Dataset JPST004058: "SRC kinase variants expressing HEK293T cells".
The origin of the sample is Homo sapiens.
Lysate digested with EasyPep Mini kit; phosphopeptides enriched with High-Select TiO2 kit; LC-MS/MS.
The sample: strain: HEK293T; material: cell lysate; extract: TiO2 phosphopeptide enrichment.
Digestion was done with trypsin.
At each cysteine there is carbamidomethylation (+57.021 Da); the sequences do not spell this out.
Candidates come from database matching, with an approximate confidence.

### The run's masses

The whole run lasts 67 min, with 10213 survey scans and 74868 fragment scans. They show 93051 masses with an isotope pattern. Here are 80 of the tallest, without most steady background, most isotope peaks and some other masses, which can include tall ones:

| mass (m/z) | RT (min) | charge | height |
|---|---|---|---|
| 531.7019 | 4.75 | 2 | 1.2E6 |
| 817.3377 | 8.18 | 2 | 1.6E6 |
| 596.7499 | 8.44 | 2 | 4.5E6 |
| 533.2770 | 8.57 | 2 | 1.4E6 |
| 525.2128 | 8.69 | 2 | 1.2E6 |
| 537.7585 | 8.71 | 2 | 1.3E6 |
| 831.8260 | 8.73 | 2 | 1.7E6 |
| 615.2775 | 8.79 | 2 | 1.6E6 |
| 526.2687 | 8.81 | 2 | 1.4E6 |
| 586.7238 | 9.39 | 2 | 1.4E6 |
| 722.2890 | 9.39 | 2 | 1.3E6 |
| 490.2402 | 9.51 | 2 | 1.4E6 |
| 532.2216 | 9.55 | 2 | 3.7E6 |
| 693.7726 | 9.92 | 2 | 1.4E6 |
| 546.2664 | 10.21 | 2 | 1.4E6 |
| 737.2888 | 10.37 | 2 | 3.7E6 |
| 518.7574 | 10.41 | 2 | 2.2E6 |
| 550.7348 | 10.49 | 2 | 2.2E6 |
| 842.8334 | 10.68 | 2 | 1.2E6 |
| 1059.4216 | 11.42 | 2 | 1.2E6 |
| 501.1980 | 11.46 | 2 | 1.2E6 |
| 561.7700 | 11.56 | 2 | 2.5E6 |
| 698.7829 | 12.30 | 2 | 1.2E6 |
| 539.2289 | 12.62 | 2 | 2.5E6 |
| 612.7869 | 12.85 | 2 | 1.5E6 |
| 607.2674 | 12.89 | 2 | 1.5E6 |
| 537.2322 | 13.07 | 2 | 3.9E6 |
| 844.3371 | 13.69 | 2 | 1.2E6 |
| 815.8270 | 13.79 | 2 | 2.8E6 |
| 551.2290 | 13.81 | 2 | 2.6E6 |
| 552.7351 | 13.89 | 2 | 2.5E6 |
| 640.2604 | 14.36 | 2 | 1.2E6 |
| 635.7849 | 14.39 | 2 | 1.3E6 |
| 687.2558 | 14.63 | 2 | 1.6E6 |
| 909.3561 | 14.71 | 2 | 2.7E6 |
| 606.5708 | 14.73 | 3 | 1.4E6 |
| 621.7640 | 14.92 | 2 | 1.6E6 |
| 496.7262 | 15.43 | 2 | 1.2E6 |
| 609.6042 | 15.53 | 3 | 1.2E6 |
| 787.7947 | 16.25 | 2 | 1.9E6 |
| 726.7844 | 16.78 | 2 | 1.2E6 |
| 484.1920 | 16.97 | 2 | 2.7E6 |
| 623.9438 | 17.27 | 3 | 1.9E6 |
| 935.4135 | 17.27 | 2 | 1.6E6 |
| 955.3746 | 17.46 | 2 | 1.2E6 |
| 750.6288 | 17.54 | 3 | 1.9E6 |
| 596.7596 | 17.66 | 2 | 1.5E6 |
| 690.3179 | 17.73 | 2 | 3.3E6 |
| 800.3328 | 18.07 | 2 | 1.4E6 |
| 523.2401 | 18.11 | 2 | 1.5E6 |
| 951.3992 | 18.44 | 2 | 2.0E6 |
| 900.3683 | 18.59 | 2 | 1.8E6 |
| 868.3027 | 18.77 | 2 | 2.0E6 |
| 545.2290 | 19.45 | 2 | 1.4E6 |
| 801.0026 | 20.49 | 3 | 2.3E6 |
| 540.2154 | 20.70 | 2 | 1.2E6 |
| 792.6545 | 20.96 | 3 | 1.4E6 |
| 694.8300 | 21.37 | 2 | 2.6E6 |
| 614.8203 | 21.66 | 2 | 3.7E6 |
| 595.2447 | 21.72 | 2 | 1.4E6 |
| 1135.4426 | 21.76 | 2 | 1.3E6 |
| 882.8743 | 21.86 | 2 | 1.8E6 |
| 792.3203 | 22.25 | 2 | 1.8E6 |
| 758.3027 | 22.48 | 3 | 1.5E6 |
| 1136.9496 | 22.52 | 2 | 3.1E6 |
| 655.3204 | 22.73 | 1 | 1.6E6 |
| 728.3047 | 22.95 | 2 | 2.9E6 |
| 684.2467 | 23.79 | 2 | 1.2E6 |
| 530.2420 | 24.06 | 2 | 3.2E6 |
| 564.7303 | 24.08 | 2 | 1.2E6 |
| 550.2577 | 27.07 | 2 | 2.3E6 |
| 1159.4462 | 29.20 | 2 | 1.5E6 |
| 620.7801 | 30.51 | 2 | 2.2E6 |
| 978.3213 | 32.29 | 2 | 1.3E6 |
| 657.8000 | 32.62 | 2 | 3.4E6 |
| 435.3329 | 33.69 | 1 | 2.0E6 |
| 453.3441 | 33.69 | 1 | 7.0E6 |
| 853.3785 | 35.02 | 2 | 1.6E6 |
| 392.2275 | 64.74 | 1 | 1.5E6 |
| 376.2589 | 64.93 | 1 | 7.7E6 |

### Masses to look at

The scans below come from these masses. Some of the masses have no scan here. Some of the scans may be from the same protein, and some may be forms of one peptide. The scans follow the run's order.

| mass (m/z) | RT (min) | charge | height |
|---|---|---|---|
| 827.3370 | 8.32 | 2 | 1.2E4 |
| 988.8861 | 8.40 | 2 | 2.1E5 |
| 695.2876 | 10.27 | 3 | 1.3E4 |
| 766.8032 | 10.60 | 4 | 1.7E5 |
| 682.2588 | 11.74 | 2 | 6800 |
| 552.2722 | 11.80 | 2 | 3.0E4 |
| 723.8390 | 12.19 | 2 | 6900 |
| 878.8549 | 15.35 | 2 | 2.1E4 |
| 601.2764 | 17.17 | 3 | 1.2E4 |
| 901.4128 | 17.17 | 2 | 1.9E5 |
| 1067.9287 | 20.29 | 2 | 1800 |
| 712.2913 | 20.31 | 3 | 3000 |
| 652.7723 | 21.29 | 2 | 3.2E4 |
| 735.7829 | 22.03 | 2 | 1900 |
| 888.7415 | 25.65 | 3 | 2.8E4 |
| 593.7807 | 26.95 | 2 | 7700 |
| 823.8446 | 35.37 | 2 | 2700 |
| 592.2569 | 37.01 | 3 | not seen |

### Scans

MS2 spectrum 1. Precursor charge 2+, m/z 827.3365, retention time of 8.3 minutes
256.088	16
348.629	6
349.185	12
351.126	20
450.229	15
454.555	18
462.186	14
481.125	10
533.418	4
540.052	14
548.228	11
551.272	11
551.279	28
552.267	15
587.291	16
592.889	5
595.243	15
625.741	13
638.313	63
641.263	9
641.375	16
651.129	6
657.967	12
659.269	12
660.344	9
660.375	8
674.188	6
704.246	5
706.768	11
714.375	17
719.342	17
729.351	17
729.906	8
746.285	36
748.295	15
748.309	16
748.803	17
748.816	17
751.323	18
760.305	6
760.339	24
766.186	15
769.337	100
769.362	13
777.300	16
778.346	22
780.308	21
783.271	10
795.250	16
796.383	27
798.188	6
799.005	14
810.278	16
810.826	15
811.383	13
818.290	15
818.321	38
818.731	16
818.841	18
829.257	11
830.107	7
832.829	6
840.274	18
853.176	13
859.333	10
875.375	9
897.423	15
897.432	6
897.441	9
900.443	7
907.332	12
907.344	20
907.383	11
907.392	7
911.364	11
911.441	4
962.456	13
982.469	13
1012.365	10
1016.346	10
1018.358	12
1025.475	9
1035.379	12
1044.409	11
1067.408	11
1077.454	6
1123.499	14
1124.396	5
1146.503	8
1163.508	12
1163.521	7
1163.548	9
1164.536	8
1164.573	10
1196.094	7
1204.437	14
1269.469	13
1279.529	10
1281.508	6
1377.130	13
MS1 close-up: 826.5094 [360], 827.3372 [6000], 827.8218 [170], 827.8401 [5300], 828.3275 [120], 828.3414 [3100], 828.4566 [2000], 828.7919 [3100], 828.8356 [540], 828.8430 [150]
Possible sequences: {"TGSESS(+79.97)QTGTSTTSSR": "likely", "TGSES(+79.97)SQTGTSTTSSR": "long shot"}
Positional isomers that this scan does not fully resolve.
Identified fragments for the first candidate:
- 638.31: y6
- 818.32: precursor-H2O(2+)
- 551.28: y5
- 796.38: y8
- 778.35: precursor-H3PO4(2+)
- 840.27: b8-H2O
- 748.80: y14(2+)+i
- 897.42: y9
- 450.23: y4
- 748.30: y14(2+)
- 1204.44: b12
- 462.19: b5
- 349.19: y3
- 659.27: b7-H3PO4
- 1279.53: y12
- 1016.35: b10
- 1025.48: y10
- 760.31: b8-H3PO4

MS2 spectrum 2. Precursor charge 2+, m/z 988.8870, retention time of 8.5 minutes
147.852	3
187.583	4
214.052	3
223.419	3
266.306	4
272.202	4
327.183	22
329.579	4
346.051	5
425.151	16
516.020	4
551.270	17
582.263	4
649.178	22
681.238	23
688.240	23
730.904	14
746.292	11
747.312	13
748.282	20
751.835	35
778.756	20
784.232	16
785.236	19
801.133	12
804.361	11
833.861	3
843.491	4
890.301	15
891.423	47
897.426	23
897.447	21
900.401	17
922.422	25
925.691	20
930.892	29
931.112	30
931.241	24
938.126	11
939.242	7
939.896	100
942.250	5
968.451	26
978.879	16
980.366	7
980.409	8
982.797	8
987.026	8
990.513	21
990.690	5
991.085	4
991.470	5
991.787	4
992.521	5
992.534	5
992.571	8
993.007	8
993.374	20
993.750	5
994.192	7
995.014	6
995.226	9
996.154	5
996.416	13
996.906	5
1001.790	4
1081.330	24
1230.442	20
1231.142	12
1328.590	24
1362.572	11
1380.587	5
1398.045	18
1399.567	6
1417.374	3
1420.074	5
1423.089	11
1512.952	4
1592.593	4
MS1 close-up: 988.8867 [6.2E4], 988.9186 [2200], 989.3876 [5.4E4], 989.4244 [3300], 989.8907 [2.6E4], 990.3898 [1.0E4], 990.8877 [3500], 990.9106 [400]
Possible sequences: {"S(+79.97)RTGS(+79.97)ESSQTGTSTTSSR": "long shot", "S(+79.97)RT(+79.97)GSESSQTGTSTTSSR": "long shot", "SRT(+79.97)GS(+79.97)ESSQTGTSTTSSR": "long shot"}
Positional isomers that this scan does not fully resolve.
Identified fragments for the first candidate:
- 939.90: precursor-H3PO4(2+)
- 1328.59: y13
- 897.43: y9
- 327.18: b3-H3PO4
- 649.18: b5
- 551.27: y5
- 425.15: b3
- 980.37: precursor-NH3(2+)

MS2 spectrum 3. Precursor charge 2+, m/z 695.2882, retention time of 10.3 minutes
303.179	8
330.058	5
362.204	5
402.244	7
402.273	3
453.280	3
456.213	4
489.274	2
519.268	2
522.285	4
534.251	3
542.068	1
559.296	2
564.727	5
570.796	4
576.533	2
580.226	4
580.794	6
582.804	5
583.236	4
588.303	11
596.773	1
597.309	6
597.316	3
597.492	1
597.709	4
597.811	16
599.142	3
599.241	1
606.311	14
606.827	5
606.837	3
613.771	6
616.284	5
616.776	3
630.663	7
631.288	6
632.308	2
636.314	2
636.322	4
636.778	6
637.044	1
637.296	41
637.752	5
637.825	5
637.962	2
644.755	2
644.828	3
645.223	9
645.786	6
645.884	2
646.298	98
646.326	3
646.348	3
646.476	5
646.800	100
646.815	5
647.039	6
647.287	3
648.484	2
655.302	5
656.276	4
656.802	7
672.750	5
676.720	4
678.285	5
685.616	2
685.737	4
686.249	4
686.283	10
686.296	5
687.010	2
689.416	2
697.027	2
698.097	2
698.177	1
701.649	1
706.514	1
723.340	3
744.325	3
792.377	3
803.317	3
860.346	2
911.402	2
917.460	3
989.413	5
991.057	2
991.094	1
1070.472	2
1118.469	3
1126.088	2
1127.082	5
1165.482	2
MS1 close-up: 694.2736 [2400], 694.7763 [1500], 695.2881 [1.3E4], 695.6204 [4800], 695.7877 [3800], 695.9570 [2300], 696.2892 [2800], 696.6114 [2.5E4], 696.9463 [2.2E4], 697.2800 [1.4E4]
Possible sequences: {"SHRS(+79.97)SVS(+79.97)SVGAR": "toss-up", "SHRSS(+79.97)VS(+79.97)SVGAR": "long shot", "SHRS(+79.97)SVSS(+79.97)VGAR": "long shot", "SHRSS(+79.97)VSS(+79.97)VGAR": "long shot"}
Positional isomers that this scan does not fully resolve.
Identified fragments for the first candidate:
- 646.30: precursor-H3PO4(2+)
- 686.28: precursor-H2O(2+)
- 303.18: y3
- 402.24: y4
- 989.41: b9-H3PO4
- 636.32: b6-H3PO4
- 583.24: y10(2+)
- 656.28: y6
- 534.25: y10-H3PO4(2+)
- 803.32: b7-H3PO4
- 1165.48: y10
- 489.27: y5
- 911.40: y9-H3PO4

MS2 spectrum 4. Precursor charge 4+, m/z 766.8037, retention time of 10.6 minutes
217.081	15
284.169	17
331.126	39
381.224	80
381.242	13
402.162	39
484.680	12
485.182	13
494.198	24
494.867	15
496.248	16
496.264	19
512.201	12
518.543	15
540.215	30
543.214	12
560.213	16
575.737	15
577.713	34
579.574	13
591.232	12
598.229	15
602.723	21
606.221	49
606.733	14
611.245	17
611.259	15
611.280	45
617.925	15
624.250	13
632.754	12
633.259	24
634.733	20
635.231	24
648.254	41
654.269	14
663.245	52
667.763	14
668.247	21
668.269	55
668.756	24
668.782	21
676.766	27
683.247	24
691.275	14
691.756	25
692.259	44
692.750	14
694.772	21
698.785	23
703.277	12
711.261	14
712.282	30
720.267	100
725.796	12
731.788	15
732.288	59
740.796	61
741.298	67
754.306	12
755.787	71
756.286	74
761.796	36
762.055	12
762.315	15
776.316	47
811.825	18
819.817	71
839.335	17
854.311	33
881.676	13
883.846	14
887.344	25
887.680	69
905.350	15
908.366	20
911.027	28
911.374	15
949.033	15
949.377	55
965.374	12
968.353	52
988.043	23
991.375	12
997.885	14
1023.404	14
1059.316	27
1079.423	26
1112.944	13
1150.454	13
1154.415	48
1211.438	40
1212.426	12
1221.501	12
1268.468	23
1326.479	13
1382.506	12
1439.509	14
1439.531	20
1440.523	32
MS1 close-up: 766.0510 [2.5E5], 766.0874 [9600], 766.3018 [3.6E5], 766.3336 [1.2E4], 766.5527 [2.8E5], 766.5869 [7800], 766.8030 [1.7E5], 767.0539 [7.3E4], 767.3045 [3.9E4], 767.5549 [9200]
Possible sequences: {"N(+0.98)S(+79.97)LYSTDFIVFNDNDGSDDENDDKDK selected as M+1": "toss-up"}
Identified fragments:
- 668.27: y12-H2O(2+)+i
- 676.77: y12(2+)
- 668.25: y12-NH3(2+)
- 911.37: b8-H3PO4
- 667.76: y12-H2O(2+)
- 1150.45: y20-NH3(2+)
- 762.06: precursor-H2O(4+)
- 1221.50: b10

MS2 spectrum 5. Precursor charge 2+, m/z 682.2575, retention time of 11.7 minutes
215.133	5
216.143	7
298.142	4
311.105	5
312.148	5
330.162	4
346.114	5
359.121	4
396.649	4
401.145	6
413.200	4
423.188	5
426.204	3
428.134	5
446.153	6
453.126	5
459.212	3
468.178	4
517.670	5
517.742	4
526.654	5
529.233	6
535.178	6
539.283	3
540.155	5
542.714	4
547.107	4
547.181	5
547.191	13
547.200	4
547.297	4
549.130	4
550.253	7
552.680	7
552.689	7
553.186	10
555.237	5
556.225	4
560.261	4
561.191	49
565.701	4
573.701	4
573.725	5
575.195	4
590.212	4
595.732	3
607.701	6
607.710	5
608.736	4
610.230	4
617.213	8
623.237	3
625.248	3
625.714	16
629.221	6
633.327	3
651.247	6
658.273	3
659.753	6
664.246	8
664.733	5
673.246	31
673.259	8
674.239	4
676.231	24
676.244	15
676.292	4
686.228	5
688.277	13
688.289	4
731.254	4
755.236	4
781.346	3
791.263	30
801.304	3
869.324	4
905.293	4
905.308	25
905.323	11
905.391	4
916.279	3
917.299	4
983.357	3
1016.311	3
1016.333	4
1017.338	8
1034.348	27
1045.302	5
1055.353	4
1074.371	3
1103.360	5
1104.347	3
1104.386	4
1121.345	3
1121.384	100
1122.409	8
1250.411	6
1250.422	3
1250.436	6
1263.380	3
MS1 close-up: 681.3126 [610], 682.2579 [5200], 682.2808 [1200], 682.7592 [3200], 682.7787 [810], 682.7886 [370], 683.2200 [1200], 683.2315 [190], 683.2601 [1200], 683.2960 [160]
Possible sequences: {"LESENDEY(+79.97)ER": "near certain"}
Identified fragments:
- 1121.38: y8
- 561.19: y8(2+)
- 673.25: precursor-H2O(2+)
- 791.26: y5
- 1034.35: y7
- 905.31: y6
- 676.23: y4
- 625.71: y9(2+)
- 688.28: b6
- 547.19: y3
- 553.19: y8-NH3(2+)+i
- 1017.34: y7-NH3
- 617.21: y9-NH3(2+)
- 552.68: y8-NH3(2+)
- 446.15: internal SEND
- 555.24: b5-H2O
- 517.67: y7(2+)
- 1103.36: y8-H2O
- 359.12: internal END
- 330.16: b3
- 556.23: b5-NH3
- 1016.33: y7-H2O
- 459.21: b4
- 1104.35: y8-NH3
- 1250.42: y9

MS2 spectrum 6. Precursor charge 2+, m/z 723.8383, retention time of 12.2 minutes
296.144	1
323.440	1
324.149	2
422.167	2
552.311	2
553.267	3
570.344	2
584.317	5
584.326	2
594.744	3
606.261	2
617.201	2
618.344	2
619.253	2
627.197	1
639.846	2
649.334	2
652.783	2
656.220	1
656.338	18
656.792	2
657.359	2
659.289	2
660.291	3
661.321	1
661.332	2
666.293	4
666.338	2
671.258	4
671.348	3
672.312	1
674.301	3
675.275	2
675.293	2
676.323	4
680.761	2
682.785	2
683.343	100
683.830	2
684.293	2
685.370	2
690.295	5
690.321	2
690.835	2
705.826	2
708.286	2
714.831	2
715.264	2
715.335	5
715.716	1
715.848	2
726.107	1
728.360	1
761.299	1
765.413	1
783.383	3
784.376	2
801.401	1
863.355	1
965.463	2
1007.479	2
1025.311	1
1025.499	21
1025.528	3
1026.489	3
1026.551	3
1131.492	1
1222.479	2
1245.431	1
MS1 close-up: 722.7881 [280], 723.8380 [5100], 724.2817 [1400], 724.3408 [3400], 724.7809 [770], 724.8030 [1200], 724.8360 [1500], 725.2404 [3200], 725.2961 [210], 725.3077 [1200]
Possible sequences: no peptide assigned

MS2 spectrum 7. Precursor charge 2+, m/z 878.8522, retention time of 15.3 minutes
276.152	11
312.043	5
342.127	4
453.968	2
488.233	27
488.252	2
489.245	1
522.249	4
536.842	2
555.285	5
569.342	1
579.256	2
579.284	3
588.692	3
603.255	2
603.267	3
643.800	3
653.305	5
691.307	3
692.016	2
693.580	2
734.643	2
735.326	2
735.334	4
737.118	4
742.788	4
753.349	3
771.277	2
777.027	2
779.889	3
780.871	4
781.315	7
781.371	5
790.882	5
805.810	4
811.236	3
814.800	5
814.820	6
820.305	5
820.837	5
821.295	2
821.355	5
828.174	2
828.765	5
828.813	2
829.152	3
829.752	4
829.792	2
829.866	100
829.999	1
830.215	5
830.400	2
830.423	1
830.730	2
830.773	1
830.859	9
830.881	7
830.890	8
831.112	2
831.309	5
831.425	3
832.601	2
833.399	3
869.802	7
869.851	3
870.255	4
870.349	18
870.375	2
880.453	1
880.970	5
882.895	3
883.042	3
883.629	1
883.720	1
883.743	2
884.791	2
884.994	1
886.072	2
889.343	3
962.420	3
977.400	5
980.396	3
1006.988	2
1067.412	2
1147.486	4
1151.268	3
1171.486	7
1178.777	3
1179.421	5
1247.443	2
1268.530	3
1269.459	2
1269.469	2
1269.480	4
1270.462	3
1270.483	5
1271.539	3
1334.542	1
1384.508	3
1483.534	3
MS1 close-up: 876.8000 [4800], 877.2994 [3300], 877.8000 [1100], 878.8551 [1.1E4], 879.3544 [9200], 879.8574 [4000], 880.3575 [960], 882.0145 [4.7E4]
Possible sequences: {"RVS(+79.97)RSS(+79.97)FSSDPDEK": "long shot", "RVS(+79.97)RS(+79.97)SFSSDPDEK": "long shot", "RVS(+79.97)RSSFS(+79.97)SDPDEK": "long shot", "RVS(+79.97)RSSFSS(+79.97)DPDEK": "long shot"}
Positional isomers that this scan does not fully resolve.
Identified fragments for the first candidate:
- 829.87: precursor-H3PO4(2+)
- 488.23: y4
- 870.35: precursor-NH3(2+)
- 276.15: y2
- 1171.49: b10-H3PO4
- 735.33: b6-H3PO4
- 805.81: b13(2+)
- 579.28: b4
- 1268.53: b11-H3PO4
- 1483.53: y12-H2O
- 980.40: b7
- 869.85: precursor-H2O(2+)
- 603.27: y5
- 1269.47: b10
- 1067.41: b8
- 1334.54: y11

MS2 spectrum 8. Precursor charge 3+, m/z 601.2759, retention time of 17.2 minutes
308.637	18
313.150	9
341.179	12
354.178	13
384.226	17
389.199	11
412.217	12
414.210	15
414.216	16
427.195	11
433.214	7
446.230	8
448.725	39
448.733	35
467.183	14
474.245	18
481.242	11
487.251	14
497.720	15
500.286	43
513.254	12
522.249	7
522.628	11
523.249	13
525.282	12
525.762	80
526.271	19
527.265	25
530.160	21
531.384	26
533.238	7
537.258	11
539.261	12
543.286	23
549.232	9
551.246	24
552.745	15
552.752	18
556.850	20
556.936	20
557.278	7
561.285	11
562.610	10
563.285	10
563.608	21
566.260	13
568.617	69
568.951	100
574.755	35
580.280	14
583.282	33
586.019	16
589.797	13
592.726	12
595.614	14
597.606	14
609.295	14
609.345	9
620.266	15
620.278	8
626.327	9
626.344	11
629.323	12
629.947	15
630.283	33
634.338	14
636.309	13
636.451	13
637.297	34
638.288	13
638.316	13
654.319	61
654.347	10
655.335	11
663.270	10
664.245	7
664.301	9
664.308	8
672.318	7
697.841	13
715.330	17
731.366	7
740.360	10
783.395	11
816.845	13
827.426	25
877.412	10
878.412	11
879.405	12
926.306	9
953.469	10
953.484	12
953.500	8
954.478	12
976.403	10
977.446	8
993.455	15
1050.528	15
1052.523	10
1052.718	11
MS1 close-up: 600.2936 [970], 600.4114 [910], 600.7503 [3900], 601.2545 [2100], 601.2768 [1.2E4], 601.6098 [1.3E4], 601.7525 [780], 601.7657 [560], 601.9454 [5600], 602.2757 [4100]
Possible sequences: {"PSQVNGAPGS(+79.97)PTEPAGQK": "near certain"}
Identified fragments:
- 568.95: precursor-H3PO4(3+)+i
- 525.76: y11-H3PO4(2+)
- 568.62: precursor-H3PO4(3+)
- 654.32: b7
- 500.29: y5
- 448.73: y9-H3PO4(2+)
- 574.76: y11(2+)
- 637.30: b7-NH3
- 583.28: b6
- 827.43: y8
- 526.27: b5
- 384.23: a4
- 414.22: y8(2+)
- 497.72: y9(2+)
- 1050.53: y11-H3PO4
- 566.26: b6-NH3
- 589.80: y13-H3PO4(2+)
- 636.31: b7-H2O
- 354.18: internal PAGQ
- 629.32: y6
- 412.22: b4
- 561.29: y12-H3PO4(2+)
- 976.40: y9-H2O
- 877.41: b10-H3PO4
- 953.47: y10-H3PO4
- 626.33: a7
- 313.15: b3

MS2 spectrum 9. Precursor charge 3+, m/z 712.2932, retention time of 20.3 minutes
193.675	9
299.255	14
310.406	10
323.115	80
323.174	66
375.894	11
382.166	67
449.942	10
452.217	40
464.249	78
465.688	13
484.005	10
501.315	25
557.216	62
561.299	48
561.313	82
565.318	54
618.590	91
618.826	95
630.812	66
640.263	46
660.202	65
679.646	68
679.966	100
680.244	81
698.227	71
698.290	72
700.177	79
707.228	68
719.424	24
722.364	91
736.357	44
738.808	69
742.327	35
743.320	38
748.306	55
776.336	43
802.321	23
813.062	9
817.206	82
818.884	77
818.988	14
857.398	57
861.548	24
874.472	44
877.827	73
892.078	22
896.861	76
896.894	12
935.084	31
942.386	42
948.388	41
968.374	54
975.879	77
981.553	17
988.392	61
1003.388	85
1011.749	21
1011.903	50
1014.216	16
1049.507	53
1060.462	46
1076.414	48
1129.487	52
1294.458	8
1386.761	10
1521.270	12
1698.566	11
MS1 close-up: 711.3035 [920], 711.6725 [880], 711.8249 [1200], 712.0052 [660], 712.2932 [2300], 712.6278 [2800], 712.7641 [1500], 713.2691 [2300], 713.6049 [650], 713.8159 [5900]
Possible sequences: {"IACKS(+79.97)PPPESMDT(+79.97)PTSTR": "very likely"}
Identified fragments:
- 464.25: y4
- 975.88: y16(2+)
- 877.83: b15-H2O(2+)
- 738.81: b13-H3PO4(2+)
- 679.65: precursor-H3PO4(3+)
- 988.39: y8
- 748.31: y13(2+)
- 1049.51: b10-H3PO4
- 1129.49: b10-H2O
- 561.30: y5
- 640.26: b5
- 1060.46: b9
- 742.33: y6

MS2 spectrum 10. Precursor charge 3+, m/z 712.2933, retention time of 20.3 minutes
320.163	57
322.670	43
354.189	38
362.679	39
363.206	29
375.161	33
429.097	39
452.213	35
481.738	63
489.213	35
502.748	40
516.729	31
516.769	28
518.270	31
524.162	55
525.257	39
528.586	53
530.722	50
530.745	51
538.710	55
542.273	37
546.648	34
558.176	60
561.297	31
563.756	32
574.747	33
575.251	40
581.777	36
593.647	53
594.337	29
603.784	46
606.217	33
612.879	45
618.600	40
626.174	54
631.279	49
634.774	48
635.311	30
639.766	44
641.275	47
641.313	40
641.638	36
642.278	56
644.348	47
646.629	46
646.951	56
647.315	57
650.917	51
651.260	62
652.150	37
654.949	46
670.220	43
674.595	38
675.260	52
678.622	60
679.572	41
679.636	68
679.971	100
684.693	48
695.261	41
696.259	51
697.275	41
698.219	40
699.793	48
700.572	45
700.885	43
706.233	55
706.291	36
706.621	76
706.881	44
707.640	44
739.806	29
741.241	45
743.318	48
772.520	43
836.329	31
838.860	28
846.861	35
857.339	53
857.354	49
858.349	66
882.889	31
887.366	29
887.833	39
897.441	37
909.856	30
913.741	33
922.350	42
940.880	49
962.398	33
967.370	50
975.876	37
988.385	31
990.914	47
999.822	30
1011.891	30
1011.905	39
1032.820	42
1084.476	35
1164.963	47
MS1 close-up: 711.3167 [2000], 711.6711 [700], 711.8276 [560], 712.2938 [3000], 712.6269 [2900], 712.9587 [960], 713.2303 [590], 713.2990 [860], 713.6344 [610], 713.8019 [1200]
Same precursor as scan 9 and at about the same time. Recurring here: that scan's y5, y8 and y16(2+).
Possible sequences: {"IACKS(+79.97)PPPESMDT(+79.97)PTSTR": "very likely"}
Identified fragments:
- 679.97: precursor-H3PO4(3+)+i
- 706.62: precursor-NH3(3+)
- 679.64: precursor-H3PO4(3+)
- 481.74: b9-H3PO4(2+)
- 651.26: y11(2+)
- 320.16: b6-H3PO4(2+)
- 857.34: y7
- 650.92: y16(3+)
- 967.37: y16-NH3(2+)
- 530.72: b9(2+)
- 699.79: y12(2+)
- 644.35: y6-H3PO4
- 639.77: b11(2+)
- 322.67: y6-H3PO4(2+)
- 697.28: b12(2+)
- 525.26: b10-H3PO4(2+)
- 674.60: y17(3+)
- 542.27: b5-H3PO4
- 975.88: y16(2+)
- 706.29: precursor-H2O(3+)
- 489.21: y9-H3PO4(2+)
- 846.86: y15-H3PO4(2+)
- 962.40: y17-H3PO4(2+)
- 836.33: b14(2+)
- 988.39: y8
- 561.30: y5
- 739.81: y13-NH3(2+)

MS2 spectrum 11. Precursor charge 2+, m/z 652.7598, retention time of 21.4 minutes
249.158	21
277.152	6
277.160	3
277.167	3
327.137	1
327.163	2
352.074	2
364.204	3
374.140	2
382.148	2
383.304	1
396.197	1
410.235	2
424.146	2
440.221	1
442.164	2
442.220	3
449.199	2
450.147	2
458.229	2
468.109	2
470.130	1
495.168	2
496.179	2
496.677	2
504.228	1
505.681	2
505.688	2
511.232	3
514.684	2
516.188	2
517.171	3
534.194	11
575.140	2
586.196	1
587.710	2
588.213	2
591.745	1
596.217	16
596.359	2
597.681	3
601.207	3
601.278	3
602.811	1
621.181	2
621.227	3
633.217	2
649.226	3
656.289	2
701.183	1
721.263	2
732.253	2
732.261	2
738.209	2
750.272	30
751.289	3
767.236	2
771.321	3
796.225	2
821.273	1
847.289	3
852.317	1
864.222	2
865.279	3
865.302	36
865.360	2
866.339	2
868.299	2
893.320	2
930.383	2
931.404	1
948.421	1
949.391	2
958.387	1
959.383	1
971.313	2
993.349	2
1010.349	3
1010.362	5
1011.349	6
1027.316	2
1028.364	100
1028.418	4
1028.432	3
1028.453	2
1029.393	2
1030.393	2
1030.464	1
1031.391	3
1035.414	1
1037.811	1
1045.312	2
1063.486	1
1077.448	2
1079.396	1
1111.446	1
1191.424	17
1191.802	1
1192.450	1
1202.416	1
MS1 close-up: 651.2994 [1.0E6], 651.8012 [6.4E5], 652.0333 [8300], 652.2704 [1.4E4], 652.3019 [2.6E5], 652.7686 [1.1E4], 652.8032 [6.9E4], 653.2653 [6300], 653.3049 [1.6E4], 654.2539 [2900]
Possible sequences: {"LYYDTDY(+79.97)GSK": "near certain"}
Identified fragments:
- 1028.36: y8
- 865.30: y7
- 750.27: y6
- 249.16: a2
- 1191.42: y9
- 596.22: y9(2+)
- 534.19: y4
- 277.15: b2
- 1011.35: y8-NH3
- 771.32: b6
- 649.23: y5
- 847.29: y7-H2O
- 1010.35: y8-H2O
- 517.17: y4-NH3
- 516.19: y4-H2O
- 424.15: y7-H2O(2+)
- 588.21: y9-NH3(2+)+i
- 587.71: y9-NH3(2+)
- 505.68: y8-H2O(2+)
- 656.29: b5
- 575.14: internal DTDY(+79.97)
- 514.68: y8(2+)
- 732.26: y6-H2O
- 442.16: internal YYD
- 327.14: internal YY
- 440.22: b3

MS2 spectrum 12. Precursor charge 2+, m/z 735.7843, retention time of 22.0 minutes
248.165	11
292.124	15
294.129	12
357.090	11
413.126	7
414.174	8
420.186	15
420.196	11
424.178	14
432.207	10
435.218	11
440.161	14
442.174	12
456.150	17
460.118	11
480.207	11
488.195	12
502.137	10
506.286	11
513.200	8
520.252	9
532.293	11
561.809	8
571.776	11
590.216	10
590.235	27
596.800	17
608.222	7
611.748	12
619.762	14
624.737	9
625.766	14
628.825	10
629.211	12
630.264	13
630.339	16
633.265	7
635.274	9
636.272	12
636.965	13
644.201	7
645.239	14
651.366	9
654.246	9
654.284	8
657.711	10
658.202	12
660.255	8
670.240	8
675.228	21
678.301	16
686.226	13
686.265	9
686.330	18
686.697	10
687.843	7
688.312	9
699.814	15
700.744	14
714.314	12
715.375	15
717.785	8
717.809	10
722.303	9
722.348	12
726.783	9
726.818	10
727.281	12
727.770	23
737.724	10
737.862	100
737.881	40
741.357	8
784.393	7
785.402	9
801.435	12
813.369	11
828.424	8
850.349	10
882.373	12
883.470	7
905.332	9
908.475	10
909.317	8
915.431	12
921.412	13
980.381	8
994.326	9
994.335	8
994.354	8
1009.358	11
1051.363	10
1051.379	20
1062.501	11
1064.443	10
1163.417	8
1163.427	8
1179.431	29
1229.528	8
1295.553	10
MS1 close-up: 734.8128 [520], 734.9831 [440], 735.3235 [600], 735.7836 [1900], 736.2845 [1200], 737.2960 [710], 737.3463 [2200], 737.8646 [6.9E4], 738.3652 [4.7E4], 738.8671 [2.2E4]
Possible sequences: {"YQQGDFGY(+79.97)CPR": "very likely"}
Identified fragments:
- 1179.43: y9
- 675.23: y4
- 292.12: b2
- 420.19: b3
- 645.24: y10-H2O(2+)
- 440.16: y6(2+)
- 658.20: y4-NH3
- 727.28: precursor-H2O(2+)+i
- 432.21: y3
- 1051.36: y8
- 590.22: y9(2+)
- 654.25: y10(2+)
- 726.78: precursor-H2O(2+)
- 994.35: y7

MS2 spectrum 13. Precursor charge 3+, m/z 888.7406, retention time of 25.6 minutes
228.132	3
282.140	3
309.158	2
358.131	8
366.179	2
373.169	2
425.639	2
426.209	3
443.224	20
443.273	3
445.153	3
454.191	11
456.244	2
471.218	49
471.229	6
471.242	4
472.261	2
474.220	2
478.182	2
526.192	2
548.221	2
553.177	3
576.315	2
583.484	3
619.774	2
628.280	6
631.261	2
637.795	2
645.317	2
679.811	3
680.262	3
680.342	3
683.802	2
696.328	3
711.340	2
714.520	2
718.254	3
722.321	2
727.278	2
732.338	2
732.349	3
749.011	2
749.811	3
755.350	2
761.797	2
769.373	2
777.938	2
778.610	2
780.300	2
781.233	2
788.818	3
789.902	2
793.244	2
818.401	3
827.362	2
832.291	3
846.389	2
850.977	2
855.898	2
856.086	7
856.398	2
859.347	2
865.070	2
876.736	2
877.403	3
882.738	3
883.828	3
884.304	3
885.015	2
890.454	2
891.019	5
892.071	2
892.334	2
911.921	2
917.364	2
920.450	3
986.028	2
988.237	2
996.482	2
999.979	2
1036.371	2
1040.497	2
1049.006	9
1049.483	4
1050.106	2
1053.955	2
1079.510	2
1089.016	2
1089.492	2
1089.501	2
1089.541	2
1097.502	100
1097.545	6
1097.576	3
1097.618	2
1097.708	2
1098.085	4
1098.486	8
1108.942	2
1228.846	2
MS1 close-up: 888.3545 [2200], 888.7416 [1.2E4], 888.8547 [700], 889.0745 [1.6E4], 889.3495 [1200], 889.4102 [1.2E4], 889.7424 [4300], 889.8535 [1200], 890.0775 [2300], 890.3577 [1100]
Possible sequences: {"AGDNIPEEQPVASTPTTVS(+79.97)DGENKK": "toss-up", "AGDNIPEEQPVASTPTT(+79.97)VSDGENKK": "long shot", "AGDNIPEEQPVASTPT(+79.97)TVSDGENKK": "long shot"}
Positional isomers that this scan does not fully resolve.
Identified fragments for the first candidate:
- 1097.50: y20(2+)
- 471.22: b5
- 443.22: a5
- 454.19: b5-NH3
- 358.13: b4
- 856.09: precursor-H3PO4(3+)
- 628.28: y11(2+)
- 882.74: precursor-H2O(3+)
- 228.13: internal NI
- 722.32: y13(2+)
- 456.24: internal PVAST
- 856.40: y16(2+)+i
- 999.98: y19-H3PO4(2+)
- 855.90: y16(2+)

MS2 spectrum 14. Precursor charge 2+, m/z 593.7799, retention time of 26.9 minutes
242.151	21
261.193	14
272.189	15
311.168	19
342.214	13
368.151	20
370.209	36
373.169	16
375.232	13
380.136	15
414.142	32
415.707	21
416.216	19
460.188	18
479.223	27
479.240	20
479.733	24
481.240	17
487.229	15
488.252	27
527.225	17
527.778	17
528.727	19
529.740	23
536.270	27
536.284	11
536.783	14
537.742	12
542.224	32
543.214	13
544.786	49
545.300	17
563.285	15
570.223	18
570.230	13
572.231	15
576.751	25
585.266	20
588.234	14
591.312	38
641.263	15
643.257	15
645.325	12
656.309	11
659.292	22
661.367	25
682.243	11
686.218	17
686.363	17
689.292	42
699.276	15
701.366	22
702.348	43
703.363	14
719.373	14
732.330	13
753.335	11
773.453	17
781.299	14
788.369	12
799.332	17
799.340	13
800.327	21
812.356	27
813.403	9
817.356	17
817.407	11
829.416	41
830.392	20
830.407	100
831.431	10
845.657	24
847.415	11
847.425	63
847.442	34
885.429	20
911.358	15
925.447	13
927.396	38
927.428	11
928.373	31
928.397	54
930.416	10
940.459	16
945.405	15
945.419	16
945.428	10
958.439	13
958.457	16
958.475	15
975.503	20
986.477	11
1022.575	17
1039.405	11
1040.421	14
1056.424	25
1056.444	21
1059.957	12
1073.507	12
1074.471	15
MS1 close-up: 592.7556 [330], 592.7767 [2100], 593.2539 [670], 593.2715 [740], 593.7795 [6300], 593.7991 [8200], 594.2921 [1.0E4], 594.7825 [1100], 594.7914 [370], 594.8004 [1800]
Possible sequences: {"IQQQFS(+79.97)DLK": "near certain"}
Identified fragments:
- 847.43: y7-H3PO4
- 544.79: precursor-H3PO4(2+)
- 689.29: y5
- 591.31: y5-H3PO4
- 927.40: y7-H2O
- 370.21: b3
- 542.22: y4
- 928.37: y7-NH3
- 488.25: y8-H3PO4(2+)
- 800.33: y6-NH3
- 242.15: b2
- 1056.44: y8-NH3
- 585.27: precursor-NH3(2+)
- 975.50: y8-H3PO4
- 528.73: y8-NH3(2+)
- 481.24: b4-NH3
- 817.36: y6
- 945.41: y7
- 719.37: y6-H3PO4
- 342.21: a3
- 799.34: y6-H2O
- 645.33: b5

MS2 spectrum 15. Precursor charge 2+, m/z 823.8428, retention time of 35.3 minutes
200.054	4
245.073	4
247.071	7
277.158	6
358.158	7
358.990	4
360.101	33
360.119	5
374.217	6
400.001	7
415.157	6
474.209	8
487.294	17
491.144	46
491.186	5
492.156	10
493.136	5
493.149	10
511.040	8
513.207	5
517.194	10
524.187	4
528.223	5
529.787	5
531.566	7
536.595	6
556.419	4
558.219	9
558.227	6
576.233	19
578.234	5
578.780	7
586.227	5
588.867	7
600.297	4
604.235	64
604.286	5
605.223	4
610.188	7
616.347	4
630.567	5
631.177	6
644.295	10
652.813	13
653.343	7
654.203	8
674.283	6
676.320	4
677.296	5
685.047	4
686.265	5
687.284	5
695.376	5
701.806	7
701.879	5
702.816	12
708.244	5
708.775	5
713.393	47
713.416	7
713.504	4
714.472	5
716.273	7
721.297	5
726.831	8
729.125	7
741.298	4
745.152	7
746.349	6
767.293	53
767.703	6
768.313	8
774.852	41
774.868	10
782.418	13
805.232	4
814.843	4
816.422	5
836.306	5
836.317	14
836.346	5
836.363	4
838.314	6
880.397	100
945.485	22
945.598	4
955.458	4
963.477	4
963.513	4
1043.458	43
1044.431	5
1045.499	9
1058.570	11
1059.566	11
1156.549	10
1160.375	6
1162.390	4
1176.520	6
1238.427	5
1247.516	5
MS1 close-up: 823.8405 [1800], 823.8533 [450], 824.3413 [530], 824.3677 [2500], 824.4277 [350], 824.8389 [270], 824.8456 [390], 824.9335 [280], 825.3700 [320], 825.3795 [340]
Possible sequences: {"DEDMLYS(+79.97)PELAQR": "near certain"}
Identified fragments:
- 880.40: y7
- 604.24: b5
- 767.29: b6
- 713.39: y6
- 491.14: b4
- 1043.46: y8
- 774.85: precursor-H3PO4(2+)
- 360.10: b3
- 945.49: y8-H3PO4
- 576.23: a5
- 487.29: y4
- 836.32: b7-H3PO4
- 782.42: y7-H3PO4
- 652.81: y11-H3PO4(2+)
- 1059.57: y9-H3PO4+i
- 1058.57: y9-H3PO4
- 1156.55: y9
- 644.30: y10(2+)
- 578.78: y9(2+)
- 701.81: y11(2+)
- 1160.38: b9
- 374.22: y3
- 695.38: y6-H2O
- 529.79: y9-H3PO4(2+)
- 586.23: b5-H2O
- 814.84: precursor-H2O(2+)
- 245.07: b2
- 616.35: y5

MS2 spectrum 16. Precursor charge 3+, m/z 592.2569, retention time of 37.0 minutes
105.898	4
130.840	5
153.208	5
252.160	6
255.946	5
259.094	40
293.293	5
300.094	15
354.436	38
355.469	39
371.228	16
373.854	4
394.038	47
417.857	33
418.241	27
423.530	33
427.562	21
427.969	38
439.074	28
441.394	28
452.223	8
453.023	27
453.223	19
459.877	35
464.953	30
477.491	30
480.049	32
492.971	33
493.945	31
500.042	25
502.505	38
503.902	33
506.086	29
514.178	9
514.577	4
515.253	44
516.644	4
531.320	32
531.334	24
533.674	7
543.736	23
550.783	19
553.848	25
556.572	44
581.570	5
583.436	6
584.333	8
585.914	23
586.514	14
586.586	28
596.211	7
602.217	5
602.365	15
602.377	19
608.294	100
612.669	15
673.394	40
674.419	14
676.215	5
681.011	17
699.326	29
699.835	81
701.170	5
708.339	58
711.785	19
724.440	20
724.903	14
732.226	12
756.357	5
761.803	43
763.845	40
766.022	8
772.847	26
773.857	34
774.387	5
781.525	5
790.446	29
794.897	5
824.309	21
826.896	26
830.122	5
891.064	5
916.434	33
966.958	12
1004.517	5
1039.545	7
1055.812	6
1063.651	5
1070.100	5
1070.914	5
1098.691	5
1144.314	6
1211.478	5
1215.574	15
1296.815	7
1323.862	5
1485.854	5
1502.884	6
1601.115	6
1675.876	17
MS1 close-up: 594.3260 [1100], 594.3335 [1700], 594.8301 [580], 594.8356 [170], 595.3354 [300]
Possible sequences: {"DDEEADAIY(+79.97)AALDKR": "near certain"}
Identified fragments:
- 608.29: y10(2+)
- 708.34: y12(2+)
- 515.25: y8(2+)
- 763.85: y13-H2O(2+)
- 673.39: y6
- 916.43: y7
- 531.32: y4
- 699.33: y12-H2O(2+)
- 586.59: precursor-NH3(3+)
- 418.24: y3
- 772.85: y13(2+)
- 550.78: y9(2+)
- 1215.57: y10
- 602.37: y5

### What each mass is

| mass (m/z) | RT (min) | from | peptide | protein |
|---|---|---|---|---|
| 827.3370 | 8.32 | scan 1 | TGSESS(+79.97)QTGTSTTSSR (site uncertain) | EIF4B |
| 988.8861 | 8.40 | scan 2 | S(+79.97)RTGS(+79.97)ESSQTGTSTTSSR (only a guess) | EIF4B, if the peptide is right |
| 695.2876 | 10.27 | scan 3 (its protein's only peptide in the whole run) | SHRS(+79.97)SVS(+79.97)SVGAR (site uncertain) | FRMD8P1 (or a close relative) (rests on one peptide) |
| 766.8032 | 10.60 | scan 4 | N(+0.98)S(+79.97)LYSTDFIVFNDNDGSDDENDDKDK selected as M+1 (uncertain) | ZNF292, if the peptide is right |
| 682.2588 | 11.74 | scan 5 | LESENDEY(+79.97)ER | PRPF6 |
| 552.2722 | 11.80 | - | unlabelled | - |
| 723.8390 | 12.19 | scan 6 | unlabelled | - |
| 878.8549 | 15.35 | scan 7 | RVS(+79.97)RSS(+79.97)FSSDPDEK (only a guess) | MKI67, if the peptide is right |
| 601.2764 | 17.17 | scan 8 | PSQVNGAPGS(+79.97)PTEPAGQK | MYBBP1A |
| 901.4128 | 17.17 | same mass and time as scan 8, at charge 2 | PSQVNGAPGS(+79.97)PTEPAGQK | MYBBP1A |
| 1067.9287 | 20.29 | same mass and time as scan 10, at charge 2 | IACKS(+79.97)PPPESMDT(+79.97)PTSTR | MKI67 |
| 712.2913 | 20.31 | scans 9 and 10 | IACKS(+79.97)PPPESMDT(+79.97)PTSTR | MKI67 |
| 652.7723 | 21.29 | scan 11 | LYYDTDY(+79.97)GSK | UTP3 |
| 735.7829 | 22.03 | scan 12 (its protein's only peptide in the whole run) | YQQGDFGY(+79.97)CPR | CSNK2B (rests on one peptide) |
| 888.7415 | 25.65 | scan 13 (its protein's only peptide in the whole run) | AGDNIPEEQPVASTPTTVS(+79.97)DGENKK (site uncertain) | TMX2 (rests on one peptide) |
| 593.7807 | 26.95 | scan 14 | IQQQFS(+79.97)DLK | PRPF6 |
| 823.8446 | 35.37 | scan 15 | DEDMLYS(+79.97)PELAQR | WBP11 |
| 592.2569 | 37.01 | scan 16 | DDEEADAIY(+79.97)AALDKR | PRPF6 |

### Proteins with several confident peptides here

- Scans 5, 14 and 16: 3 peptides of Pre-mRNA-processing factor 6 (PRPF6, O94906). These scans cover residues 97-111, 138-146 and 651-660 of its 941 residues.